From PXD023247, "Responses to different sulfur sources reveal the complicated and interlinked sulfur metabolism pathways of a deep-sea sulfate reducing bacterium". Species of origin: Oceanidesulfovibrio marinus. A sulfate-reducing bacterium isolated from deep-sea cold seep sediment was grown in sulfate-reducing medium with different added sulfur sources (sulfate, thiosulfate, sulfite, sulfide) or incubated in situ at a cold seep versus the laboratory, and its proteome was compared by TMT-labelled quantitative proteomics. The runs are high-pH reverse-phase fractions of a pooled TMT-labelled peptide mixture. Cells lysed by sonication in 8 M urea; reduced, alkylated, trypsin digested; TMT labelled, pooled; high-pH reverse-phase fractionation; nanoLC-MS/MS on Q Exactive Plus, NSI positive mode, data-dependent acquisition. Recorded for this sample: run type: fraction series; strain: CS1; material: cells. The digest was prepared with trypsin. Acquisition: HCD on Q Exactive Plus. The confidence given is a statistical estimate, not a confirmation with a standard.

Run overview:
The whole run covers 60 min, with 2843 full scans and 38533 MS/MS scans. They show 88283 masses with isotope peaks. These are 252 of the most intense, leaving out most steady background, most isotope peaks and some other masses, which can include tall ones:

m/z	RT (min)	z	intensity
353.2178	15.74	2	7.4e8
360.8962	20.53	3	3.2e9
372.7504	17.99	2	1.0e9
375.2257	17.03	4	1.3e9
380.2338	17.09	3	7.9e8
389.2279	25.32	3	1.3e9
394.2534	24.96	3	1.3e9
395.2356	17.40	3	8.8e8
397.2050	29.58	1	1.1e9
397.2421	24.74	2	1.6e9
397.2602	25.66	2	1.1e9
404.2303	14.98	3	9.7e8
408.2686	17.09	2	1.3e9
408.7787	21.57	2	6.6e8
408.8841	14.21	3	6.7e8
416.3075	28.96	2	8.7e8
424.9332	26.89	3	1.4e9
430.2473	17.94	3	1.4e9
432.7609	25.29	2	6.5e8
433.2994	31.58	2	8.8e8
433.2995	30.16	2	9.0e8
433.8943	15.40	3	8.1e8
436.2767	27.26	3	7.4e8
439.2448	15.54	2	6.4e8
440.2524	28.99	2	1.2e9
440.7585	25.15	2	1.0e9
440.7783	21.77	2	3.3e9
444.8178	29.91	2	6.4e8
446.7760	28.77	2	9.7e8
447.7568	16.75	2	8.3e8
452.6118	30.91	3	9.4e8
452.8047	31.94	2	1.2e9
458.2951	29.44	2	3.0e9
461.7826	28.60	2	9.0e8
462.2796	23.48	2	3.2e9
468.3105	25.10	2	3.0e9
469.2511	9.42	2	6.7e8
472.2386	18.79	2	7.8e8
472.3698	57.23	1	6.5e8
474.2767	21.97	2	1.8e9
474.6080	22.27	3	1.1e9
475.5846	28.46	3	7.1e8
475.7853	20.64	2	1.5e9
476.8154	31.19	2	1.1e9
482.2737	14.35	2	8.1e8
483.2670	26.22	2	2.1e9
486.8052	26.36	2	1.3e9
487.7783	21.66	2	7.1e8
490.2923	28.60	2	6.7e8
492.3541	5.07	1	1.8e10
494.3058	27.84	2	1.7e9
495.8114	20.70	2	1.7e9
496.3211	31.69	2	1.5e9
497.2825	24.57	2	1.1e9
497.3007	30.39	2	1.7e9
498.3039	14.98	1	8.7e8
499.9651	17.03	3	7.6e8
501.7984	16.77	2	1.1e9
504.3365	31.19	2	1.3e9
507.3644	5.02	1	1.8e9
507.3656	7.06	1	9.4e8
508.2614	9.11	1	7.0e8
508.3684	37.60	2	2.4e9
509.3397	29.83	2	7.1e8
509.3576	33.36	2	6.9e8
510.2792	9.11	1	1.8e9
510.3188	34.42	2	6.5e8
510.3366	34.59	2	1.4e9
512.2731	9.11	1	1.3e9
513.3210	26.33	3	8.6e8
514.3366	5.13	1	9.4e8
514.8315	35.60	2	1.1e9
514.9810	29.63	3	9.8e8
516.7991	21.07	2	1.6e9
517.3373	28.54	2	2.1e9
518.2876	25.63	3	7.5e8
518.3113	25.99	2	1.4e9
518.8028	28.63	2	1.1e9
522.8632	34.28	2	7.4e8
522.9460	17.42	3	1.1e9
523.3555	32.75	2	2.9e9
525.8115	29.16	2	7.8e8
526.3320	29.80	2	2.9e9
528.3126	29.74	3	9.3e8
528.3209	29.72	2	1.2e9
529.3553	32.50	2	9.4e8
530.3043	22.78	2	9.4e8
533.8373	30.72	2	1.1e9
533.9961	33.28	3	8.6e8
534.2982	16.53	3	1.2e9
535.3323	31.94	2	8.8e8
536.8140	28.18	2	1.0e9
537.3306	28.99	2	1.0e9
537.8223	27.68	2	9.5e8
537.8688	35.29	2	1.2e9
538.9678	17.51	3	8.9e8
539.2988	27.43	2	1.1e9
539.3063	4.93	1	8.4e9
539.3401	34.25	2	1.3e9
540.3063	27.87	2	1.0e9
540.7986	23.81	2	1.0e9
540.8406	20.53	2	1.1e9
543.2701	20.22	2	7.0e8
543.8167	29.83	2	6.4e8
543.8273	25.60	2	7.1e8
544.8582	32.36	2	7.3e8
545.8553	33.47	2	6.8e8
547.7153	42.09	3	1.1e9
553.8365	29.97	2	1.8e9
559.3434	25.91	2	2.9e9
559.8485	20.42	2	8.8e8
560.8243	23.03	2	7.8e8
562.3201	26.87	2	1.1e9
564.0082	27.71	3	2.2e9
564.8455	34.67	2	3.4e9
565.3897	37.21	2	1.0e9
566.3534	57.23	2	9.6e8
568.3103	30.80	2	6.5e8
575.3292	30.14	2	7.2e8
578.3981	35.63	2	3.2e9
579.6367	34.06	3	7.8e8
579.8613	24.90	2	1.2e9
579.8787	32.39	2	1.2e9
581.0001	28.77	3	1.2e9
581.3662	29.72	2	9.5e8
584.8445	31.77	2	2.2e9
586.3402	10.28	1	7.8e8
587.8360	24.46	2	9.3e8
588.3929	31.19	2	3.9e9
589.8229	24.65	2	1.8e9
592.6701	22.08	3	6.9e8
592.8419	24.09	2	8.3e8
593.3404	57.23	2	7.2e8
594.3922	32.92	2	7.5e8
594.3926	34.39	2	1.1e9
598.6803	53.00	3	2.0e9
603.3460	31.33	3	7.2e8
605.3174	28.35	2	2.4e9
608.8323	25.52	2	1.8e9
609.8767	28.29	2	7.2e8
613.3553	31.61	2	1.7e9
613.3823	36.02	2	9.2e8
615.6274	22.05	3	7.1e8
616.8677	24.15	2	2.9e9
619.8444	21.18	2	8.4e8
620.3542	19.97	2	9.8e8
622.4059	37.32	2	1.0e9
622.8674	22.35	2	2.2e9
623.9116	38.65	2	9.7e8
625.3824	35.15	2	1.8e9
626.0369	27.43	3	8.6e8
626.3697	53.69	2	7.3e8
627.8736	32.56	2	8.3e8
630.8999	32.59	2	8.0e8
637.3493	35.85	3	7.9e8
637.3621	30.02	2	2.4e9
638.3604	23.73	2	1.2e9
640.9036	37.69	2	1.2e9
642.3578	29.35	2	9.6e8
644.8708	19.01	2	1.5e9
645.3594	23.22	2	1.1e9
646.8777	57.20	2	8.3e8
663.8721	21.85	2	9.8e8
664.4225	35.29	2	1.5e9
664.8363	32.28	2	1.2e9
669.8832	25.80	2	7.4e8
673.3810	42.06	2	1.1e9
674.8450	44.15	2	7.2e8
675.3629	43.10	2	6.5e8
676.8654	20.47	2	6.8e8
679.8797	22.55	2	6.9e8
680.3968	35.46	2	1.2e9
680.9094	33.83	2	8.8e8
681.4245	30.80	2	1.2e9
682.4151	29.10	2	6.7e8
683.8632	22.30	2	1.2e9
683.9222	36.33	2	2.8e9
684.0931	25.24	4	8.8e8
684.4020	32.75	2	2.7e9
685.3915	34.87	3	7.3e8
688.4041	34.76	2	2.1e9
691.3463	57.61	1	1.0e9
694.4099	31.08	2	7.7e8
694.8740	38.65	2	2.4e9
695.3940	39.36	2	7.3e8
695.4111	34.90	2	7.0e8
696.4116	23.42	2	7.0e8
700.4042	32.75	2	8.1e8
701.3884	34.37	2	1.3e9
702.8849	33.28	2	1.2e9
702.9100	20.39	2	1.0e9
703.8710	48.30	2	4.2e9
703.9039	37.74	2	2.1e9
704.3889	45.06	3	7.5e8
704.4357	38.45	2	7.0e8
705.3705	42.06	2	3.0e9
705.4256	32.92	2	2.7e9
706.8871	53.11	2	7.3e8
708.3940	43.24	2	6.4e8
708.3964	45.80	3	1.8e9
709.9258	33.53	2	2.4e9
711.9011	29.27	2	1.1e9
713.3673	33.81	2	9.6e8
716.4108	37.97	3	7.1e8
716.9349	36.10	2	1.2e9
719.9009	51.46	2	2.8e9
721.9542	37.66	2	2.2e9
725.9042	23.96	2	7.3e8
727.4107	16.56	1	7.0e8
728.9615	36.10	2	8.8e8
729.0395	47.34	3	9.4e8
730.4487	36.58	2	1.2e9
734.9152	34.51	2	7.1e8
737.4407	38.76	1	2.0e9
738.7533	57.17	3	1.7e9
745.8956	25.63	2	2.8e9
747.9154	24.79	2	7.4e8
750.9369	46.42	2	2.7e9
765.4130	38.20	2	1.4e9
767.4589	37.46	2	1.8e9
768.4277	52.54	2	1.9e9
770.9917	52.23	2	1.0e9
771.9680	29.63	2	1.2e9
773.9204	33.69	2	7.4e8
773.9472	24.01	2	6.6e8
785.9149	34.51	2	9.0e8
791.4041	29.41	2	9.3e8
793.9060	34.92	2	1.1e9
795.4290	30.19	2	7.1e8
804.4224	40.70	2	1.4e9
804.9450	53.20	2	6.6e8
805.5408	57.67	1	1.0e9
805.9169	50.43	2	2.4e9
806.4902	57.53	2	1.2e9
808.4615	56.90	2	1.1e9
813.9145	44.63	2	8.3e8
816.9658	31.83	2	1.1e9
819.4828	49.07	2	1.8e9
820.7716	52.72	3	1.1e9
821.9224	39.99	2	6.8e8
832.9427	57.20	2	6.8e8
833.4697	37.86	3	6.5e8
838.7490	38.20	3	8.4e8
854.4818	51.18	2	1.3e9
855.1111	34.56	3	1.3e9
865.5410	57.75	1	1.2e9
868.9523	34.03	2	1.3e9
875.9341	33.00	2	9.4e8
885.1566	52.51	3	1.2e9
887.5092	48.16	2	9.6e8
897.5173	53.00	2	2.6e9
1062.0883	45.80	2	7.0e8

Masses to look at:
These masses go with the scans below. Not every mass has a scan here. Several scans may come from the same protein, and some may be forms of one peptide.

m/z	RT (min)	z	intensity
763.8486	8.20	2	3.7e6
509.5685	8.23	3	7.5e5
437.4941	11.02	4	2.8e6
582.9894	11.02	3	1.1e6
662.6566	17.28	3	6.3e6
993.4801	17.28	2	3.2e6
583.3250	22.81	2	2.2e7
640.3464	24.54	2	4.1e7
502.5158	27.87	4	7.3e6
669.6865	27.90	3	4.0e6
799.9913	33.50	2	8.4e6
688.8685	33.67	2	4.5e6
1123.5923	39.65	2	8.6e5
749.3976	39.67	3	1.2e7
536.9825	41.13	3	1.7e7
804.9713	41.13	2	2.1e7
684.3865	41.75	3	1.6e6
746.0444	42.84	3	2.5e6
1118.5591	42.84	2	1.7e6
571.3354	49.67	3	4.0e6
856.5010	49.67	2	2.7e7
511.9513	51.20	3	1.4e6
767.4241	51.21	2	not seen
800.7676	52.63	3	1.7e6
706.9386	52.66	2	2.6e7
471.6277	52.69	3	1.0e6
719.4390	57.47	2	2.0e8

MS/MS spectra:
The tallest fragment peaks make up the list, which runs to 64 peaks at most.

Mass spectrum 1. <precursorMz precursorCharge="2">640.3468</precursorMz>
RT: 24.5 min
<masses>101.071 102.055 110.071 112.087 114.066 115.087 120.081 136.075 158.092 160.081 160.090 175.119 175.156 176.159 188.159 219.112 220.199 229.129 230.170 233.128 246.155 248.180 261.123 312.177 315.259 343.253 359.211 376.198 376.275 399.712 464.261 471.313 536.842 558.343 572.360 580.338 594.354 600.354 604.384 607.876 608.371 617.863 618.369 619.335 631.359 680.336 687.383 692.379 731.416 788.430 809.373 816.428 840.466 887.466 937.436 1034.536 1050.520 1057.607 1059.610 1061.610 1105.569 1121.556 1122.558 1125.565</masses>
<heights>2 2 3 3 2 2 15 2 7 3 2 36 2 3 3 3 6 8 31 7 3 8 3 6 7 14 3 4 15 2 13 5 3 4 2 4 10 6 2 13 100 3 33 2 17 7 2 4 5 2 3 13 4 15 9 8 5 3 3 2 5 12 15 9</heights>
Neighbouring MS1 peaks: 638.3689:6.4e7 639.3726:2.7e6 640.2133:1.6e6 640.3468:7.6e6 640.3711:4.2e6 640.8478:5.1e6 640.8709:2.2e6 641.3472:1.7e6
Potential peptides:
#1 [+229.1629]-LQESEAFAR	firm
Source protein: GAF domain-containing protein (DQK91_06340, A0A6P1ZLT8)
Matched peaks: 101.071: immonium Q; 102.055: immonium E; 112.087: immonium R-17; 120.081: immonium F; 158.092: y1-17; 175.119: y1; 229.129: y2-17; 230.170: tag ion; 246.155: y2; 315.259: a1; 343.253: b1; 376.198: y3-17; 464.261: y4; 471.313: b2; 572.360: a3; 600.354: b3; 680.336: y6; 687.383: b4; 788.430: a5; 809.373: y7; 816.428: b5; 887.466: b6; 937.436: y8; 1034.536: b7; 1105.569: b8

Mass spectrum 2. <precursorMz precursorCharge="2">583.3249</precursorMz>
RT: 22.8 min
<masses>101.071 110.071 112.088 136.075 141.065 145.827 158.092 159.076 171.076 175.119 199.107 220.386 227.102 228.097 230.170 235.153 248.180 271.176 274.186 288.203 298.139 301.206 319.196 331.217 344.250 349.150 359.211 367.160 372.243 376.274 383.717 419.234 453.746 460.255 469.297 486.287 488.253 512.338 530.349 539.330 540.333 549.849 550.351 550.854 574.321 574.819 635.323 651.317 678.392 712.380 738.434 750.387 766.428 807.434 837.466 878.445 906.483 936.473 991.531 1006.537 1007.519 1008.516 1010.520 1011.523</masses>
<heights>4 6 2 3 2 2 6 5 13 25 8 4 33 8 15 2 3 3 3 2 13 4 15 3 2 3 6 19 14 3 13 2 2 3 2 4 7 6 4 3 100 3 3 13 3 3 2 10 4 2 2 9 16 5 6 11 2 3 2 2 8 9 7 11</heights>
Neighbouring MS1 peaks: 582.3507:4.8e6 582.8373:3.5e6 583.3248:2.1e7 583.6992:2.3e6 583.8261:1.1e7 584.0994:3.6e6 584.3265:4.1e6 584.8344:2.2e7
Potential peptides:
#1 [+229.1629]-EEYVQIR	firm
Source protein: histidine kinase (E8L03_17705, A0ABX6NIZ8)
Matched peaks: 101.071: immonium Q; 112.088: immonium R-17; 136.075: immonium Y; 158.092: y1-17; 175.119: y1; 230.170: tag ion; 271.176: y2-17; 288.203: y2; 331.217: a1; 359.211: b1; 460.255: a2; 488.253: b2; 574.321: precursor-18^2; 574.819: precursor-18^2+i; 651.317: b3; 678.392: y5; 750.387: b4; 807.434: y6; 878.445: b5; 991.531: b6

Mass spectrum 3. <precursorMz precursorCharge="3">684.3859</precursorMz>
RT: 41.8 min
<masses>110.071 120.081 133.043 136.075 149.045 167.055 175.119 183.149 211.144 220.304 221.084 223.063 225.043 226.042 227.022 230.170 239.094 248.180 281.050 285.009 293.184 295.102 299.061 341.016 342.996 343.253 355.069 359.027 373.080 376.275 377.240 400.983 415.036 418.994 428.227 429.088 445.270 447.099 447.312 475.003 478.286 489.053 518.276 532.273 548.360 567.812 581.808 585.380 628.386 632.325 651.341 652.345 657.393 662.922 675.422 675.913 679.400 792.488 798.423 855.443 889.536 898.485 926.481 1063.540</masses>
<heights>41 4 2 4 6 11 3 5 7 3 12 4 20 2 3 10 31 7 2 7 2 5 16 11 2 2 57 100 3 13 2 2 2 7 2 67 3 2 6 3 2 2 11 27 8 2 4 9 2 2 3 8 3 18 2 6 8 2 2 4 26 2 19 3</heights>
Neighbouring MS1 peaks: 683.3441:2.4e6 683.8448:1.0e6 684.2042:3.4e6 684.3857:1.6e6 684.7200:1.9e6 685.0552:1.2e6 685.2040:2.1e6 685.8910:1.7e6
Potential peptides:
#1 [+229.1629]-YYIEGAHVPLMTAK[+229.1629]	firm
Source protein: GAF domain-containing protein (DQK91_06340, A0A6P1ZLT8)
Matched peaks: 110.071: immonium H; 136.075: immonium Y; 230.170: tag ion; 376.275: y1; 445.270: y6^2; 447.312: y2; 532.273: b7^2; 548.360: y3; 581.808: b8^2; 679.400: y4; 792.488: y5; 798.423: b4; 855.443: b5; 889.536: y6; 898.485: a6; 926.481: b6; 1063.540: b7

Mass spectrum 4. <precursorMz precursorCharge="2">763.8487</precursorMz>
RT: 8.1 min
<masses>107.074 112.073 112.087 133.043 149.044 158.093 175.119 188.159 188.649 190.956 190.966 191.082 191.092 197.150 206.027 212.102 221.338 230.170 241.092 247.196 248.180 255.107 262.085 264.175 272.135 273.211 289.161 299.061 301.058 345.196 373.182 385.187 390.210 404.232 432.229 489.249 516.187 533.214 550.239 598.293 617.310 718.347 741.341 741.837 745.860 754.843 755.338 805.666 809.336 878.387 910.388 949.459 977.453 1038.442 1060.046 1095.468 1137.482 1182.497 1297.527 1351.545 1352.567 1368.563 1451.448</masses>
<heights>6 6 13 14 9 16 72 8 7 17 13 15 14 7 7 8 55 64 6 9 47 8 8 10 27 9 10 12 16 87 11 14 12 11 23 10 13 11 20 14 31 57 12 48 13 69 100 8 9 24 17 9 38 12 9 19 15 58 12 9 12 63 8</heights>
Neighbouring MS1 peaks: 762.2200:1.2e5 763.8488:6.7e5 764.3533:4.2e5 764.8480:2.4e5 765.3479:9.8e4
Potential peptides:
#1 [+229.1629]-N[+0.9840]SGQTC[+57.0215]VC[+57.0215]TNR	firm
Source protein: NAD-dependent succinate-semialdehyde dehydrogenase (E8L03_12725, A0ABX6NGP5)
Matched peaks: 112.087: immonium R-17; 133.043: immonium C(cam); 158.093: y1-17; 175.119: y1; 230.170: tag ion; 262.085: internal TC[+57.0215]; 272.135: y2-17; 289.161: y2; 345.196: b1; 373.182: y3-17; 390.210: y3; 404.232: a2; 432.229: b2; 489.249: b3; 533.214: y4-17; 550.239: y4; 617.310: b4; 754.843: precursor-18^2; 755.338: precursor-17^2; 809.336: y6; 878.387: b6; 910.388: y7; 949.459: a7; 977.453: b7; 1038.442: y8; 1095.468: y9; 1137.482: b8; 1182.497: y10; 1352.567: b10

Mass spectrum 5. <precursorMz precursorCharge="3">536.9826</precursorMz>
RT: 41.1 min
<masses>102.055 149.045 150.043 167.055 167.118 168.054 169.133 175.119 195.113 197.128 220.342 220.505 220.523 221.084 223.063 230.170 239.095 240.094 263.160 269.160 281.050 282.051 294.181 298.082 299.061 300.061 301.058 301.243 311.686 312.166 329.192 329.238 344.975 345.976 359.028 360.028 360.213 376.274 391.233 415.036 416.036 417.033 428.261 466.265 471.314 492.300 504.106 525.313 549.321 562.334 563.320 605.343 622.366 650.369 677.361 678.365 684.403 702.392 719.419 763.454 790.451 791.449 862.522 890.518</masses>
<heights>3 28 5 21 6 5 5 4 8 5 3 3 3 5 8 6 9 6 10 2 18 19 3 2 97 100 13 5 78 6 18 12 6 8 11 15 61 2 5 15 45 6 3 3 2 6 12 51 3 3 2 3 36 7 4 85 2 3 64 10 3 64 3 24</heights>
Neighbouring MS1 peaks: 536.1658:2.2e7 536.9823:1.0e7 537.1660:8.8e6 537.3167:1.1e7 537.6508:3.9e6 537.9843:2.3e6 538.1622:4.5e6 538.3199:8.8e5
Potential peptides:
#1 [+229.1629]-VYGEIVPPPVPGR	firm
Source protein: NAD-dependent succinate-semialdehyde dehydrogenase (E8L03_12725, A0ABX6NGP5)
Matched peaks: 102.055: immonium E; 167.118: internal PP-28; 169.133: internal VP-28; 175.119: y1; 195.113: internal PP; 197.128: internal VP; 230.170: tag ion; 263.160: y5^2; 294.181: internal VPP; 301.243: a1; 311.686: y6^2; 312.166: y3-17; 329.192: y3; 329.238: b1; 360.213: y7^2; 391.233: internal VPPP; 428.261: y4; 492.300: b2; 525.313: y5; 549.321: b3; 605.343: y6-17; 622.366: y6; 650.369: a4; 678.365: b4; 702.392: y7-17; 719.419: y7; 763.454: a5; 791.449: b5; 862.522: a6; 890.518: b6

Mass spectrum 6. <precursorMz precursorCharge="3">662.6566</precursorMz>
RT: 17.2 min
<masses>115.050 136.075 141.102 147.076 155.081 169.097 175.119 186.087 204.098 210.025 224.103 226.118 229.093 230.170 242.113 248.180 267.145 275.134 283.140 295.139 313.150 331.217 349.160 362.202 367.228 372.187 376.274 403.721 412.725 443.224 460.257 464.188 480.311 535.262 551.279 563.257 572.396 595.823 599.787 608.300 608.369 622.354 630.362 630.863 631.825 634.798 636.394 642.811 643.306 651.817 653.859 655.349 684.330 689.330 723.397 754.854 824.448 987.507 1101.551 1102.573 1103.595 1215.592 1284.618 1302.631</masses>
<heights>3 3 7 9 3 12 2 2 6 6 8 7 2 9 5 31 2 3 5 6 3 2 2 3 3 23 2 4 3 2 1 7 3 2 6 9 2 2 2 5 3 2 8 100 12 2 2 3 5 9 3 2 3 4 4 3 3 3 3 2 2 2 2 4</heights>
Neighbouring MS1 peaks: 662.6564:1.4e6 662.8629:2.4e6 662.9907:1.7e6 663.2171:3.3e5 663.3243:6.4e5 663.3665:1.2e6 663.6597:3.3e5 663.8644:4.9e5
Potential peptides:
#1 [+229.1629]-HLQDTYNNSPGSAPAGGA	firm
Source protein: GAF domain-containing protein (DQK91_06340, A0A6P1ZLT8)
Matched peaks: 136.075: immonium Y; 147.076: y2; 186.087: y3-18; 204.098: y3; 224.103: internal SPG-18; 226.118: internal PAG; 230.170: tag ion; 242.113: internal SPG; 275.134: y4; 283.140: internal PAGG; 313.150: internal PGSA; 362.202: b4^2; 367.228: b1; 372.187: y5; 403.721: b5-18^2; 412.725: b5^2; 443.224: y6; 480.311: b2; 551.279: b7^2; 599.787: b8-17^2; 608.300: b8^2; 608.369: b3; 642.811: b9-18^2; 643.306: b9-17^2; 651.817: b9^2; 684.330: y9; 723.397: b4; 824.448: b5; 987.507: b6; 1101.551: b7; 1215.592: b8; 1284.618: b9-18; 1302.631: b9

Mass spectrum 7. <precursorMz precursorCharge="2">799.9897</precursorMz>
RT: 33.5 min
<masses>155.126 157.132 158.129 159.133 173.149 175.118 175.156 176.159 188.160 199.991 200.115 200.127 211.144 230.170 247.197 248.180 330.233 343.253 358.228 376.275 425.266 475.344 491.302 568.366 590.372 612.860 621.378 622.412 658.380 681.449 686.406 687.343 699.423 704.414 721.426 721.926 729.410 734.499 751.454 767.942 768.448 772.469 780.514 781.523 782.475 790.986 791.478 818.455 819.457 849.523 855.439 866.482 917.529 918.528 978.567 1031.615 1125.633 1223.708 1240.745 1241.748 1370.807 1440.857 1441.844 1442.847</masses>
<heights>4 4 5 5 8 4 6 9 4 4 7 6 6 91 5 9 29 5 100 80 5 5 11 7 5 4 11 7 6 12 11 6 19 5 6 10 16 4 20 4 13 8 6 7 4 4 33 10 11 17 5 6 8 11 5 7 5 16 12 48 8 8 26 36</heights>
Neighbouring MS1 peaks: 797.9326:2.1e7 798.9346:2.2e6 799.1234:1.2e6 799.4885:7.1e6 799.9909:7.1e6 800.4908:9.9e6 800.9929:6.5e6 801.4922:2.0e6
Potential peptides:
#1 [+229.1629]-QPLLVNNVDK[+229.1629] with an M+1 precursor	firm
Source protein: GAF domain-containing protein (DQK91_06340, A0A6P1ZLT8)
Matched peaks: 230.170: tag ion; 330.233: a1; 358.228: b1; 376.275: y1; 491.302: y2; 568.366: b3; 590.372: y3; 681.449: b4; 686.406: y4-18; 704.414: y4; 780.514: b5; 781.523: b5+i; 818.455: y5; 819.457: y5+i; 917.529: y6; 918.528: y6+i; 1223.708: y9-17; 1240.745: y9; 1241.748: y9+i

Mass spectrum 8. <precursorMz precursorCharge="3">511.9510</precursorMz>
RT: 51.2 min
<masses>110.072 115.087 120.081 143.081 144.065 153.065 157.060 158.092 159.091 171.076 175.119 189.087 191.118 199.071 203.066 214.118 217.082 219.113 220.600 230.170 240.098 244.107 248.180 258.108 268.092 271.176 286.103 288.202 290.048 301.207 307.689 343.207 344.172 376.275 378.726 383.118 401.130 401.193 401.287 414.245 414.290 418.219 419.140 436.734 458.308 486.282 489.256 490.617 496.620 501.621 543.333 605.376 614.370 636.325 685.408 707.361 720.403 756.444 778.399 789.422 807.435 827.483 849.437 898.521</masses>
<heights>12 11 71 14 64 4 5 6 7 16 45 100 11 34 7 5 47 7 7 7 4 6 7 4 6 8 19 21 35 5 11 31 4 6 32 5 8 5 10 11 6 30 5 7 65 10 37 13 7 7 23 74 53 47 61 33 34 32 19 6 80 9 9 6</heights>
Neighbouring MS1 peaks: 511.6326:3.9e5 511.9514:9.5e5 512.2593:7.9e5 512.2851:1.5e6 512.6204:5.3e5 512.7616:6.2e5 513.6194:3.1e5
Potential peptides:
#1 [+229.1629]-AIEAAAAAFAGWR	firm
Source protein: NAD-dependent succinate-semialdehyde dehydrogenase (E8L03_12725, A0ABX6NGP5)
Matched peaks: 120.081: immonium F; 158.092: y1-17; 159.091: immonium W; 175.119: y1; 214.118: internal AAA; 230.170: tag ion; 301.207: b1; 344.172: y2-17; 401.193: y3-17; 414.290: b2; 418.219: y3; 489.256: y4; 543.333: b3; 614.370: b4; 636.325: y5; 685.408: b5; 707.361: y6; 756.444: b6; 778.399: y7; 827.483: b7; 849.437: y8; 898.521: b8

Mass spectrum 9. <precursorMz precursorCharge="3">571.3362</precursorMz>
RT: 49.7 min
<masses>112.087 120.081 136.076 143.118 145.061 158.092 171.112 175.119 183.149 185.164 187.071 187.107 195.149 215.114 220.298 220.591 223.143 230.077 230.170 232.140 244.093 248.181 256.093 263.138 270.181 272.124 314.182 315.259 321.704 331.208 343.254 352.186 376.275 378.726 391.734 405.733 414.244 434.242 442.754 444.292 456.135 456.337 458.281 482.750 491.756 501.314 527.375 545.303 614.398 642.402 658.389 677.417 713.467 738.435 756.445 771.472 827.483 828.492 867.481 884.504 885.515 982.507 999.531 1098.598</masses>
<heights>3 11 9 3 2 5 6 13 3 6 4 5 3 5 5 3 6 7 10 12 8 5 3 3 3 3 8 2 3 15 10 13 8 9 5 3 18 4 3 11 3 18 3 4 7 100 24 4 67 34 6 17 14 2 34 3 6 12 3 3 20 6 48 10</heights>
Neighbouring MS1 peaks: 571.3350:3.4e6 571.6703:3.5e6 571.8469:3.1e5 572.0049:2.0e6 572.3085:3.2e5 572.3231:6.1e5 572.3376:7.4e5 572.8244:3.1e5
Potential peptides:
#1 [+229.1629]-LLADNAGDVIGIVGR	firm
Source protein: histidine kinase (E8L03_17705, A0ABX6NIZ8)
Matched peaks: 112.087: immonium R-17; 143.118: internal IG-28; 158.092: y1-17; 171.112: internal IG; 175.119: y1; 187.071: internal AD; 215.114: y2-17; 230.077: internal DN; 230.170: tag ion; 232.140: y2; 244.093: internal AGD; 270.181: internal VIG; 272.124: internal GDV; 314.182: y3-17; 315.259: a1; 331.208: y3; 343.254: b1; 444.292: y4; 456.337: b2; 501.314: y5; 527.375: b3; 614.398: y6; 642.402: b4; 713.467: y7; 738.435: b5-18; 756.445: b5; 827.483: b6; 828.492: y8; 867.481: b7-17; 884.504: b7; 885.515: y9; 982.507: b8-17; 999.531: b8; 1098.598: b9

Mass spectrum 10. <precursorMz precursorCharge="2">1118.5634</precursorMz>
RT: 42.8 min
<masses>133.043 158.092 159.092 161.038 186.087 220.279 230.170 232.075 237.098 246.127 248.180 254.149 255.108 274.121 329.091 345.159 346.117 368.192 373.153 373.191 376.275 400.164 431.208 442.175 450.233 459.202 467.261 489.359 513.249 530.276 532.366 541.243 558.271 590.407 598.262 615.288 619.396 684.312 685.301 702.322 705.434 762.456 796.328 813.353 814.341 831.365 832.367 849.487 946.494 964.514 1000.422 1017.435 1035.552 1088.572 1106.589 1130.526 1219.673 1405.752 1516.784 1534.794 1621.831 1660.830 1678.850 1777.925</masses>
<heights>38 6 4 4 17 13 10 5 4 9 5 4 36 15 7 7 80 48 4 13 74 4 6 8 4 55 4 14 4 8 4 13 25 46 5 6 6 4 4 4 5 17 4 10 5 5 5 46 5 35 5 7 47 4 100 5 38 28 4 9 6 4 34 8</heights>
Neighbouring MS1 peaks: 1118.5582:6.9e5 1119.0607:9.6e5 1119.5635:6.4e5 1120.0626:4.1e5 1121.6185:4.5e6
Potential peptides:
#1 NAC[+57.0215]LVGSEWIAADSGDTIK[+229.1629]	firm
Source protein: NAD-dependent succinate-semialdehyde dehydrogenase (E8L03_12725, A0ABX6NGP5)
Matched peaks: 133.043: immonium C(cam); 158.092: a2; 159.092: immonium W; 186.087: b2; 230.170: tag ion; 232.075: internal AC[+57.0215]; 246.127: internal C[+57.0215]L-28; 274.121: internal C[+57.0215]L; 329.091: b3-17; 345.159: internal AC[+57.0215]L; 346.117: b3; 373.191: internal C[+57.0215]LV; 376.275: y1; 431.208: a4; 442.175: b4-17; 459.202: b4; 489.359: y2; 530.276: a5; 541.243: b5-17; 558.271: b5; 590.407: y3; 598.262: b6-17; 615.288: b6; 684.312: b7-18; 685.301: b7-17; 702.322: b7; 705.434: y4; 762.456: y5; 813.353: b8-18; 814.341: b8-17; 831.365: b8; 832.367: b8+i; 849.487: y6; 964.514: y7; 1000.422: b9-17; 1035.552: y8; 1088.572: y9-18; 1106.589: y9; 1130.526: b10; 1219.673: y10; 1405.752: y11; 1516.784: y12-18; 1534.794: y12; 1621.831: y13; 1660.830: y14-18; 1678.850: y14; 1777.925: y15

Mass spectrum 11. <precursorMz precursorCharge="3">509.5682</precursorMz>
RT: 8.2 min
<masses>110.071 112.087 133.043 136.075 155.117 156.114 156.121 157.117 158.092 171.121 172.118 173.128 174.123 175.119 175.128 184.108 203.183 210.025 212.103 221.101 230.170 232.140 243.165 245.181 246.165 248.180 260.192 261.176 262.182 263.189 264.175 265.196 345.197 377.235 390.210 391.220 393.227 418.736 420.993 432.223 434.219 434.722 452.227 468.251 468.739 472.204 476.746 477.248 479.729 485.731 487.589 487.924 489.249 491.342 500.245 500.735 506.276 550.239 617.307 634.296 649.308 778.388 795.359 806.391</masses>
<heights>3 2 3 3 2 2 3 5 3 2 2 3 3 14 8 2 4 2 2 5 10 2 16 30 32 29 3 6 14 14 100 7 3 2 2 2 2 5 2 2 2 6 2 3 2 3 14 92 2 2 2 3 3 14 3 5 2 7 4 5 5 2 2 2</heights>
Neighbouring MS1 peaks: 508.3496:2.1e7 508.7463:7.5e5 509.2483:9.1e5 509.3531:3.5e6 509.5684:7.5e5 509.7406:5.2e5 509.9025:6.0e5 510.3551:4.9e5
The same neutral mass as scan 4, at another charge and at about the same time. The peaks in common include scan 4's b1, b2, b3, b4, y1, y3 and y4.
Potential peptides:
#1 [+229.1629]-N[+0.9840]SGQTC[+57.0215]VC[+57.0215]TNR	good
Source protein: NAD-dependent succinate-semialdehyde dehydrogenase (E8L03_12725, A0ABX6NGP5)
Matched peaks: 112.087: immonium R-17; 133.043: immonium C(cam); 158.092: y1-17; 175.119: y1; 230.170: tag ion; 345.197: b1; 390.210: y3; 432.223: b2; 489.249: b3; 550.239: y4; 617.307: b4; 649.308: y5

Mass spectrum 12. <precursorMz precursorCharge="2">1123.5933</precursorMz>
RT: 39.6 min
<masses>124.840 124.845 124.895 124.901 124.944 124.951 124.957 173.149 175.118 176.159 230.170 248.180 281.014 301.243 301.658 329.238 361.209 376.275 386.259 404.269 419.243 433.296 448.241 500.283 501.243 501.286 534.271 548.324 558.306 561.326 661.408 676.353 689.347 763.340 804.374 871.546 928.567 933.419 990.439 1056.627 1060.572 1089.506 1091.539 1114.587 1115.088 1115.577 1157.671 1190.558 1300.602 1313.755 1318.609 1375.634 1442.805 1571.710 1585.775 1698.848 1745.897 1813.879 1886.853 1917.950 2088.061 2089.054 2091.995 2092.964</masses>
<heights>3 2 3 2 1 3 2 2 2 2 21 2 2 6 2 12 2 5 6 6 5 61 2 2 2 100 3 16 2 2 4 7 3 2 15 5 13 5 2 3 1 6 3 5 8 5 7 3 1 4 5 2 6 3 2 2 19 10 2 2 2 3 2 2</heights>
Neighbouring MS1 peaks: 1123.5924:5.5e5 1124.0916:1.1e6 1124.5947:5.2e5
Potential peptides:
#1 [+229.1629]-VGN[+0.9840]GMDEGVTQGPLIDGK[+229.1629]	firm
Source protein: NAD-dependent succinate-semialdehyde dehydrogenase (E8L03_12725, A0ABX6NGP5)
Matched peaks: 230.170: tag ion; 301.243: a1; 329.238: b1; 376.275: y1; 386.259: b2; 433.296: y2; 501.286: b3; 548.324: y3; 558.306: b4; 661.408: y4; 689.347: b5; 804.374: b6; 871.546: y6; 928.567: y7; 933.419: b7; 990.439: b8; 1056.627: y8; 1089.506: b9; 1114.587: precursor-18^2; 1115.088: precursor-17^2; 1157.671: y9; 1190.558: b10; 1300.602: b11-18; 1313.755: y11; 1318.609: b11; 1375.634: b12; 1442.805: y12; 1585.775: b14; 1698.848: b15; 1745.897: y15; 1813.879: b16; 1917.950: y17

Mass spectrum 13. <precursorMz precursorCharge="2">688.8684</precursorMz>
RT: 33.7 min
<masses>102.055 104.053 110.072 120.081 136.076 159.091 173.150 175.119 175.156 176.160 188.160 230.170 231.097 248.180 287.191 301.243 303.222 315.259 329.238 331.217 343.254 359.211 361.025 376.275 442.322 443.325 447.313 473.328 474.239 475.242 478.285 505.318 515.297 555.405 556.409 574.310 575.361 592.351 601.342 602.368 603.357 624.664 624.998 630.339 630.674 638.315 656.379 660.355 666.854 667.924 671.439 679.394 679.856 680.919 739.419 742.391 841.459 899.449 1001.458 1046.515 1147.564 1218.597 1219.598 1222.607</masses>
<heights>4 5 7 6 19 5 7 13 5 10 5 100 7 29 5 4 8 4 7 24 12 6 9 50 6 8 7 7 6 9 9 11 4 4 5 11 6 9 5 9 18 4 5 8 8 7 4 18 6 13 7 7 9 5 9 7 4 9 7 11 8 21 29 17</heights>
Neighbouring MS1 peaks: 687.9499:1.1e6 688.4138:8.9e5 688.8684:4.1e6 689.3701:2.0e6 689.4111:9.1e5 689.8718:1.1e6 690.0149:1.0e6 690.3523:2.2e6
Potential peptides:
#1 [+229.1629]-TFC[+57.0215]FSEK[+229.1629]	firm
Source protein: GAF domain-containing protein (DQK91_06340, A0A6P1ZLT8)
Matched peaks: 102.055: immonium E; 120.081: immonium F; 230.170: tag ion; 303.222: a1; 331.217: b1; 376.275: y1; 478.285: b2; 505.318: y2; 592.351: y3; 638.315: b3; 679.856: precursor-18^2; 739.419: y4; 899.449: y5; 1001.458: b6; 1046.515: y6

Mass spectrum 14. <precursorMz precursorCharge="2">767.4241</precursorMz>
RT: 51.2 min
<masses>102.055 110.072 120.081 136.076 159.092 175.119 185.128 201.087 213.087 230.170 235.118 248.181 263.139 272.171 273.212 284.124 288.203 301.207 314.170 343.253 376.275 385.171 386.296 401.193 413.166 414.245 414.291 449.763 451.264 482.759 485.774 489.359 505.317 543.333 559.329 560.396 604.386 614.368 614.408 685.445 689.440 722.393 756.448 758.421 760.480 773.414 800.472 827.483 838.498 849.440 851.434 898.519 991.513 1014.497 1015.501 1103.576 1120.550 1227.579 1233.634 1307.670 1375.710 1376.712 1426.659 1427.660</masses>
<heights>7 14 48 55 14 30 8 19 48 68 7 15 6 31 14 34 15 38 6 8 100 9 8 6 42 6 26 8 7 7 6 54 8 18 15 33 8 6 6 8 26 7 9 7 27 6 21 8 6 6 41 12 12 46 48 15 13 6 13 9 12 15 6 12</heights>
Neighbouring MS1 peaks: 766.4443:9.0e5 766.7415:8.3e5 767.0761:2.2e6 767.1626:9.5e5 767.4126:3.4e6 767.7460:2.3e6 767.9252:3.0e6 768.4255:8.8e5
The same neutral mass as scan 8, at another charge and at about the same time. The peaks in common include that scan's b2, b3, b4, b6, b7, b8, y1 and y8.
Potential peptides:
#1 [+229.1629]-AIEAAAAAFAGWR	firm
Source protein: NAD-dependent succinate-semialdehyde dehydrogenase (E8L03_12725, A0ABX6NGP5)
Matched peaks: 102.055: immonium E; 120.081: immonium F; 159.092: immonium W; 175.119: y1; 230.170: tag ion; 273.212: a1; 301.207: b1; 314.170: internal IEA; 386.296: a2; 401.193: y3-17; 414.291: b2; 543.333: b3; 614.368: b4; 756.448: b6; 758.421: precursor-18^2; 827.483: b7; 849.440: y8; 898.519: b8; 991.513: y10; 1120.550: y11; 1233.634: y12
Probably mixed in: [+229.1629]-LTDYEYPDAEIAEALK[+229.1629], 3+, precursor 767.07. Ions: 376.275: y1; 489.359: y2; 559.329: b3; 560.396: y3; 689.440: y4; 722.393: b4; 760.480: y5; 851.434: b5; 1014.497: b6; 1426.659: b10

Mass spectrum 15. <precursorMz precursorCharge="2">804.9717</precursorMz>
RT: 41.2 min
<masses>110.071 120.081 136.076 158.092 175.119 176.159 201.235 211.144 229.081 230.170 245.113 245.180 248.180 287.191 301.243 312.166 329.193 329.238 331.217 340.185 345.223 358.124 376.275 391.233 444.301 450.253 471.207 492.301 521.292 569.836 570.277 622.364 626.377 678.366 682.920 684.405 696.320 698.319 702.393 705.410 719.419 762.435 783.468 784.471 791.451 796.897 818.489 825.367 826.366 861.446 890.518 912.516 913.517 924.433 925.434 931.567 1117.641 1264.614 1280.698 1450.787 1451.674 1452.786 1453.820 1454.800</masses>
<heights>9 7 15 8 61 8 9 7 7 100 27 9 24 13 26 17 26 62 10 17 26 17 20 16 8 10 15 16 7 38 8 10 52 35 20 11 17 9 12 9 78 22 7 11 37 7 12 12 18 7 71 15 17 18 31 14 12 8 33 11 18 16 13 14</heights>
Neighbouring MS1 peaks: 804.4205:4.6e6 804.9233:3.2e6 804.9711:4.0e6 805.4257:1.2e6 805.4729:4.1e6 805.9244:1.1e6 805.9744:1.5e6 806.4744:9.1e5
Same neutral mass as scan 5, at another charge and at about the same time. Shared peaks include scan 5's b2, b4, b5, b6, y1, y3, y6 and y7.
Potential peptides:
#1 [+229.1629]-VYGEIVPPPVPGR	firm
Source protein: NAD-dependent succinate-semialdehyde dehydrogenase (E8L03_12725, A0ABX6NGP5)
Matched peaks: 136.076: immonium Y; 158.092: y1-17; 175.119: y1; 230.170: tag ion; 301.243: a1; 312.166: y3-17; 329.193: y3; 329.238: b1; 391.233: internal VPPP; 492.301: b2; 622.364: y6; 678.366: b4; 702.393: y7-17; 719.419: y7; 791.451: b5; 818.489: y8; 890.518: b6; 931.567: y9; 1117.641: y11; 1280.698: y12
Probably mixed in: [+229.1629]-GYMDEVPLEAVR, 2+, precursor 804.42. Ions: 345.223: y3; 450.253: b2; 684.405: y6; 696.320: b4; 783.468: y7; 825.367: b5; 912.516: y8; 924.433: b6

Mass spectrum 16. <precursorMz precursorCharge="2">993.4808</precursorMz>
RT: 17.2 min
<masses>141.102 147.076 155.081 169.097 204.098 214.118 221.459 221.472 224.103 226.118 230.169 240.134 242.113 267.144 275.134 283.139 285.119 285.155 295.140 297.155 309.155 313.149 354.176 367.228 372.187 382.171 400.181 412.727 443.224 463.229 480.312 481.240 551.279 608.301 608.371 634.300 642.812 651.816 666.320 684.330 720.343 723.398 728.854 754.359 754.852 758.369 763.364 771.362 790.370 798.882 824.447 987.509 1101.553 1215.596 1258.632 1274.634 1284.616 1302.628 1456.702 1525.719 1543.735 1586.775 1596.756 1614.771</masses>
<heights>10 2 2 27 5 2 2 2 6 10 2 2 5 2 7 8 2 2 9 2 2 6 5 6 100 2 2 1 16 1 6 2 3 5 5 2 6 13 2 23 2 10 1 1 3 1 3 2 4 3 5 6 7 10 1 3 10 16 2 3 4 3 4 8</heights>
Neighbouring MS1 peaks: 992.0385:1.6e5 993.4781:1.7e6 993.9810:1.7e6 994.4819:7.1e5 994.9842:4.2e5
The same neutral mass as scan 6, at another charge and at about the same time. Recurring here: that scan's b9, b9^2, y2, y3, y4, y5, y6 and y9.
Potential peptides:
#1 [+229.1629]-HLQDTYNNSPGSAPAGGA	firm
Source protein: GAF domain-containing protein (DQK91_06340, A0A6P1ZLT8)
Matched peaks: 141.102: internal AP-28; 147.076: y2; 155.081: internal PG; 169.097: internal AP; 204.098: y3; 224.103: internal SPG-18; 226.118: internal PAG; 230.169: tag ion; 240.134: internal APA; 242.113: internal SPG; 275.134: y4; 283.139: internal PAGG; 297.155: internal APAG; 313.149: internal PGSA; 367.228: b1; 372.187: y5; 443.224: y6; 480.312: b2; 481.240: internal PGSAPA; 608.371: b3; 642.812: b9-18^2; 651.816: b9^2; 666.320: y9-18; 684.330: y9; 720.343: b11-17^2; 723.398: b4; 728.854: b11^2; 763.364: b12-18^2; 771.362: y10; 798.882: b13-18^2; 824.447: b5; 987.509: b6; 1101.553: b7; 1215.596: b8; 1274.634: a9; 1284.616: b9-18; 1302.628: b9; 1456.702: b11; 1525.719: b12-18; 1543.735: b12; 1586.775: a13; 1596.756: b13-18; 1614.771: b13

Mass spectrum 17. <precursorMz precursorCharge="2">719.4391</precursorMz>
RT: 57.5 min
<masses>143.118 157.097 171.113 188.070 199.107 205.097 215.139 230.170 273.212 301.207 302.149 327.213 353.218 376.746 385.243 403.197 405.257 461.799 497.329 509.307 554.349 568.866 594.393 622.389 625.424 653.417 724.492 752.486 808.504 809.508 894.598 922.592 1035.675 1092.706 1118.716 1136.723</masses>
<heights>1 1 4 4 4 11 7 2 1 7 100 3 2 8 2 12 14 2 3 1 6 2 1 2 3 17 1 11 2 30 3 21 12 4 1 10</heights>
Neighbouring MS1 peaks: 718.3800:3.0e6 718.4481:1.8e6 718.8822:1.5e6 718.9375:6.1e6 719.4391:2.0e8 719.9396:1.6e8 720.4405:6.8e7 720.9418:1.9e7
Potential peptides:
#1 [+229.1629]-APVGVVGIITPW	firm
Source protein: NAD-dependent succinate-semialdehyde dehydrogenase (E8L03_12725, A0ABX6NGP5)
Matched peaks: 143.118: internal GI-28; 157.097: internal VG; 171.113: internal GI; 199.107: internal TP; 205.097: y1; 215.139: internal IT; 230.170: tag ion; 273.212: a1; 301.207: b1; 302.149: y2; 353.218: internal PVGV; 385.243: internal GIIT; 403.197: y3; 497.329: b3; 509.307: internal PVGVVG; 554.349: b4; 625.424: a5; 653.417: b5; 724.492: a6; 752.486: b6; 809.508: b7; 894.598: a8; 922.592: b8; 1035.675: b9; 1118.716: b10-18; 1136.723: b10

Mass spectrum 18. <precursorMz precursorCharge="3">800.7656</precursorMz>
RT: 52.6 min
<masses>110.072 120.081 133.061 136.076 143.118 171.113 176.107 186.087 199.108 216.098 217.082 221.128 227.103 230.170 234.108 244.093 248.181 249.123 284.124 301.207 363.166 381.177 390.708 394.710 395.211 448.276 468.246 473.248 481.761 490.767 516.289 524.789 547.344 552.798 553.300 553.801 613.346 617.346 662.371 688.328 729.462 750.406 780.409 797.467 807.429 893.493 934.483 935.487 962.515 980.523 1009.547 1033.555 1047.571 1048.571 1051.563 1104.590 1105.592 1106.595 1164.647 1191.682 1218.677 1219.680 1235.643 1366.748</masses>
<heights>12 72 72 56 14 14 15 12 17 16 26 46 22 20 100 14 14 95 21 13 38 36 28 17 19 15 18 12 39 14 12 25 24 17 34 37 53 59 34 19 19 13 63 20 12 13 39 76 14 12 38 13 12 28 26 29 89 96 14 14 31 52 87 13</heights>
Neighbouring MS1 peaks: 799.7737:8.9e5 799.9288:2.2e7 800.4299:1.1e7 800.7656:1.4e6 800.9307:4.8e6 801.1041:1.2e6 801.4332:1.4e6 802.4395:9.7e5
Potential peptides:
#1 [+229.1629]-TTANYISALPEPDALPPFPR with an M+1 precursor	firm
Source protein: 1-deoxy-D-xylulose 5-phosphate reductoisomerase (dxr, A0ABX6NEX3)
Matched peaks: 120.081: immonium F; 136.076: immonium Y; 230.170: tag ion; 284.124: internal PDA; 516.289: y4; 613.346: y5; 617.346: b4; 780.409: b5; 797.467: y7; 893.493: b6; 962.515: b7-18; 980.523: b7; 1009.547: y9; 1033.555: b8-18; 1051.563: b8; 1164.647: b9; 1235.643: y11

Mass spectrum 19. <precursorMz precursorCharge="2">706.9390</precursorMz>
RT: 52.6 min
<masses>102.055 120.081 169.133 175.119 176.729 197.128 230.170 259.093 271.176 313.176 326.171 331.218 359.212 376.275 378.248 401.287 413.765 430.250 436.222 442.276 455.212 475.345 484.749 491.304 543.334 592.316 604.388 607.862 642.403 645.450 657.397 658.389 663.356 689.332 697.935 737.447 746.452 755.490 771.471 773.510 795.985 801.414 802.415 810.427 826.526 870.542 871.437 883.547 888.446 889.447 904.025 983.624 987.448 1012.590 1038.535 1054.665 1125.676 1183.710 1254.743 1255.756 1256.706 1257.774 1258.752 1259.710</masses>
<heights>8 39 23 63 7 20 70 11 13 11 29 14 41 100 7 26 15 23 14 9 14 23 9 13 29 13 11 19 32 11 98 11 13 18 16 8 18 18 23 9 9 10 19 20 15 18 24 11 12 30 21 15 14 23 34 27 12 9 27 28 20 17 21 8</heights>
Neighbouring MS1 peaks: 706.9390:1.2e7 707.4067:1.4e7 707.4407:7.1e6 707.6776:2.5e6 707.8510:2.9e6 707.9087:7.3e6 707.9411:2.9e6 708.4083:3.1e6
Potential peptides:
#1 [+229.1629]-EALVLAGELIR	firm
Source protein: 1-deoxy-D-xylulose 5-phosphate reductoisomerase (dxr, A0ABX6NEX3)
Matched peaks: 102.055: immonium E; 175.119: y1; 230.170: tag ion; 271.176: y2-17; 331.218: a1; 359.212: b1; 401.287: y3; 430.250: b2; 543.334: b3; 642.403: b4; 658.389: y6; 697.935: precursor-18^2; 755.490: b5; 771.471: y7; 826.526: b6; 870.542: y8; 883.547: b7; 983.624: y9; 1012.590: b8; 1054.665: y10; 1125.676: b9

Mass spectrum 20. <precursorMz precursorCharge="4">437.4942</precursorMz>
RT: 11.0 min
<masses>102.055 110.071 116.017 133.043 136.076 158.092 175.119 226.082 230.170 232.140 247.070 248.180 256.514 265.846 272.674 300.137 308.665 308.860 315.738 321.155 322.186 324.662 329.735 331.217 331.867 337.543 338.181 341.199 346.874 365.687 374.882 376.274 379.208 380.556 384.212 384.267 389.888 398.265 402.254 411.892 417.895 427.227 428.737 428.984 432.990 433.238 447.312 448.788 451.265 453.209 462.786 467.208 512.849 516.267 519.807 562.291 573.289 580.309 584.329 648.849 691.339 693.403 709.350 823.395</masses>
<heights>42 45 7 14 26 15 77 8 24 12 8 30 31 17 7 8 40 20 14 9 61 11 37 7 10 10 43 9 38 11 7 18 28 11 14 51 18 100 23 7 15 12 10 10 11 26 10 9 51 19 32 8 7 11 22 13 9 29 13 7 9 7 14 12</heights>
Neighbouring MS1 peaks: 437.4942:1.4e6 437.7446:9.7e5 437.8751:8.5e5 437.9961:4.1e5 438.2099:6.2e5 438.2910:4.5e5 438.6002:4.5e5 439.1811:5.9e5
Potential peptides:
#1 [+229.1629]-K[+229.1629]AHENEELYR	firm
Source protein: histidine kinase (E8L03_17705, A0ABX6NIZ8)
Matched peaks: 102.055: immonium E; 110.071: immonium H; 136.076: immonium Y; 158.092: y1-17; 175.119: y1; 230.170: tag ion; 265.846: b3^3; 308.860: b4^3; 321.155: y2-17; 329.735: b2^2; 338.181: y2; 346.874: b5^3; 389.888: b6^3; 398.265: b3^2; 432.990: precursor-18^4; 433.238: precursor-17^4; 451.265: y3; 462.786: b4^2; 519.807: b5^2; 580.309: y4; 584.329: b6^2; 648.849: b7^2; 691.339: y5-18; 709.350: y5; 823.395: y6

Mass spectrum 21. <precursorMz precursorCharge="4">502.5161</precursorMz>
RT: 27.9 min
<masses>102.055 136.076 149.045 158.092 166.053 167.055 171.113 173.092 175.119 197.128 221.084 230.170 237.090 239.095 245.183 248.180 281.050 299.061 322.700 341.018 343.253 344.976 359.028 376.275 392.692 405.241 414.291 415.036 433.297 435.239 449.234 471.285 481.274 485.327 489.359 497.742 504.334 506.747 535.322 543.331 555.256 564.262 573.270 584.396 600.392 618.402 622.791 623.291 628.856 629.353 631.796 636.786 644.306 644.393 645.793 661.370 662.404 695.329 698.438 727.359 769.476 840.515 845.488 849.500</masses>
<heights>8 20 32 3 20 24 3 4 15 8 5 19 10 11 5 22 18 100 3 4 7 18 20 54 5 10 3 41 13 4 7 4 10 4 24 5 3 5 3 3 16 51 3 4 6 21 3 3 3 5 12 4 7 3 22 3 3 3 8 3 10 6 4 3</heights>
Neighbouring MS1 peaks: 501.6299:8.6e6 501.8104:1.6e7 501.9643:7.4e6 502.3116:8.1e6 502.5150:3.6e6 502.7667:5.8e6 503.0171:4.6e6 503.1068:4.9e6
Potential peptides:
#1 [+229.1629]-EGSSHGIDDYVELK[+229.1629]	firm
Source protein: NAD-dependent succinate-semialdehyde dehydrogenase (E8L03_12725, A0ABX6NGP5)
Matched peaks: 102.055: immonium E; 136.076: immonium Y; 230.170: tag ion; 245.183: y2^2; 376.275: y1; 392.692: b6^2; 449.234: b7^2; 489.359: y2; 497.742: b8-18^2; 506.747: b8^2; 555.256: b9-18^2; 564.262: b9^2; 600.392: y3-18; 618.402: y3; 636.786: b10-18^2; 645.793: b10^2; 695.329: b11^2; 727.359: b5

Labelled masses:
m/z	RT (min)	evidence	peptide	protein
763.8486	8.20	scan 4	[+229.1629]-N[+0.9840]SGQTC[+57.0215]VC[+57.0215]TNR	NAD-dependent succinate-semialdehyde dehydrogenase (A0ABX6NGP5)
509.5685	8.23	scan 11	[+229.1629]-N[+0.9840]SGQTC[+57.0215]VC[+57.0215]TNR	NAD-dependent succinate-semialdehyde dehydrogenase (A0ABX6NGP5)
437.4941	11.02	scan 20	[+229.1629]-K[+229.1629]AHENEELYR	histidine kinase (A0ABX6NIZ8)
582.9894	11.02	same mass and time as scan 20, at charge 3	[+229.1629]-K[+229.1629]AHENEELYR	histidine kinase (A0ABX6NIZ8)
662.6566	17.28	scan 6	[+229.1629]-HLQDTYNNSPGSAPAGGA	GAF domain-containing protein (A0A6P1ZLT8)
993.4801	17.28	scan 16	[+229.1629]-HLQDTYNNSPGSAPAGGA	GAF domain-containing protein (A0A6P1ZLT8)
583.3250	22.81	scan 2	[+229.1629]-EEYVQIR	histidine kinase (A0ABX6NIZ8)
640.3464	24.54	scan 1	[+229.1629]-LQESEAFAR	GAF domain-containing protein (A0A6P1ZLT8)
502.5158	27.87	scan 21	[+229.1629]-EGSSHGIDDYVELK[+229.1629]	NAD-dependent succinate-semialdehyde dehydrogenase (A0ABX6NGP5)
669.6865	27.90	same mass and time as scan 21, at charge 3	[+229.1629]-EGSSHGIDDYVELK[+229.1629]	NAD-dependent succinate-semialdehyde dehydrogenase (A0ABX6NGP5)
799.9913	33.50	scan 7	[+229.1629]-QPLLVNNVDK[+229.1629] with an M+1 precursor	GAF domain-containing protein (A0A6P1ZLT8)
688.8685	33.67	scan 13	[+229.1629]-TFC[+57.0215]FSEK[+229.1629]	GAF domain-containing protein (A0A6P1ZLT8)
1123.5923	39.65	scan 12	[+229.1629]-VGN[+0.9840]GMDEGVTQGPLIDGK[+229.1629]	NAD-dependent succinate-semialdehyde dehydrogenase (A0ABX6NGP5)
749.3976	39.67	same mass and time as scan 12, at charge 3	[+229.1629]-VGN[+0.9840]GMDEGVTQGPLIDGK[+229.1629]	NAD-dependent succinate-semialdehyde dehydrogenase (A0ABX6NGP5)
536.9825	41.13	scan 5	[+229.1629]-VYGEIVPPPVPGR	NAD-dependent succinate-semialdehyde dehydrogenase (A0ABX6NGP5)
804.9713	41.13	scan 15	[+229.1629]-VYGEIVPPPVPGR	NAD-dependent succinate-semialdehyde dehydrogenase (A0ABX6NGP5)
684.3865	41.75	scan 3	[+229.1629]-YYIEGAHVPLMTAK[+229.1629]	GAF domain-containing protein (A0A6P1ZLT8)
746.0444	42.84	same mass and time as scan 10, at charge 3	NAC[+57.0215]LVGSEWIAADSGDTIK[+229.1629]	NAD-dependent succinate-semialdehyde dehydrogenase (A0ABX6NGP5)
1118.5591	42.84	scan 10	NAC[+57.0215]LVGSEWIAADSGDTIK[+229.1629]	NAD-dependent succinate-semialdehyde dehydrogenase (A0ABX6NGP5)
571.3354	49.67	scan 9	[+229.1629]-LLADNAGDVIGIVGR	histidine kinase (A0ABX6NIZ8)
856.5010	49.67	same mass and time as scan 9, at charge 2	[+229.1629]-LLADNAGDVIGIVGR	histidine kinase (A0ABX6NIZ8)
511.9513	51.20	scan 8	[+229.1629]-AIEAAAAAFAGWR	NAD-dependent succinate-semialdehyde dehydrogenase (A0ABX6NGP5)
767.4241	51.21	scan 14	[+229.1629]-AIEAAAAAFAGWR	NAD-dependent succinate-semialdehyde dehydrogenase (A0ABX6NGP5)
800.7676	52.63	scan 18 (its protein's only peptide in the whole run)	[+229.1629]-TTANYISALPEPDALPPFPR with an M+1 precursor	dxr (rests on one peptide)
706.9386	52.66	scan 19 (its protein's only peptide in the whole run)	[+229.1629]-EALVLAGELIR	dxr (rests on one peptide)
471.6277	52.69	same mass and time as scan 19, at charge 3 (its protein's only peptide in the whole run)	[+229.1629]-EALVLAGELIR	dxr (rests on one peptide)
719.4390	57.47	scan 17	[+229.1629]-APVGVVGIITPW	NAD-dependent succinate-semialdehyde dehydrogenase (A0ABX6NGP5)

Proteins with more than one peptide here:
- Scans 1, 3, 6, 7, 13 and 16: 5 peptides of GAF domain-containing protein (DQK91_06340, A0A6P1ZLT8). These scans cover residues 68-77, 115-121, 201-214 and 317-343 of its 343 residues.
- Scans 2, 9 and 20: 3 peptides of histidine kinase (E8L03_17705, A0ABX6NIZ8). These scans cover residues 302-326 and 389-395 of its 824 residues.
- Scans 4, 5, 8, 10, 11, 12, 14, 15, 17 and 21: 7 peptides of NAD-dependent succinate-semialdehyde dehydrogenase (E8L03_12725, A0ABX6NGP5). These scans cover residues 11-29, 53-65, 126-138, 145-156, 284-294, 318-335 and 463-476 of its 484 residues.
- Scans 18 and 19: 2 peptides of 1-deoxy-D-xylulose 5-phosphate reductoisomerase (dxr, A0ABX6NEX3). These scans cover residues 2-21 and 144-154 of its 409 residues.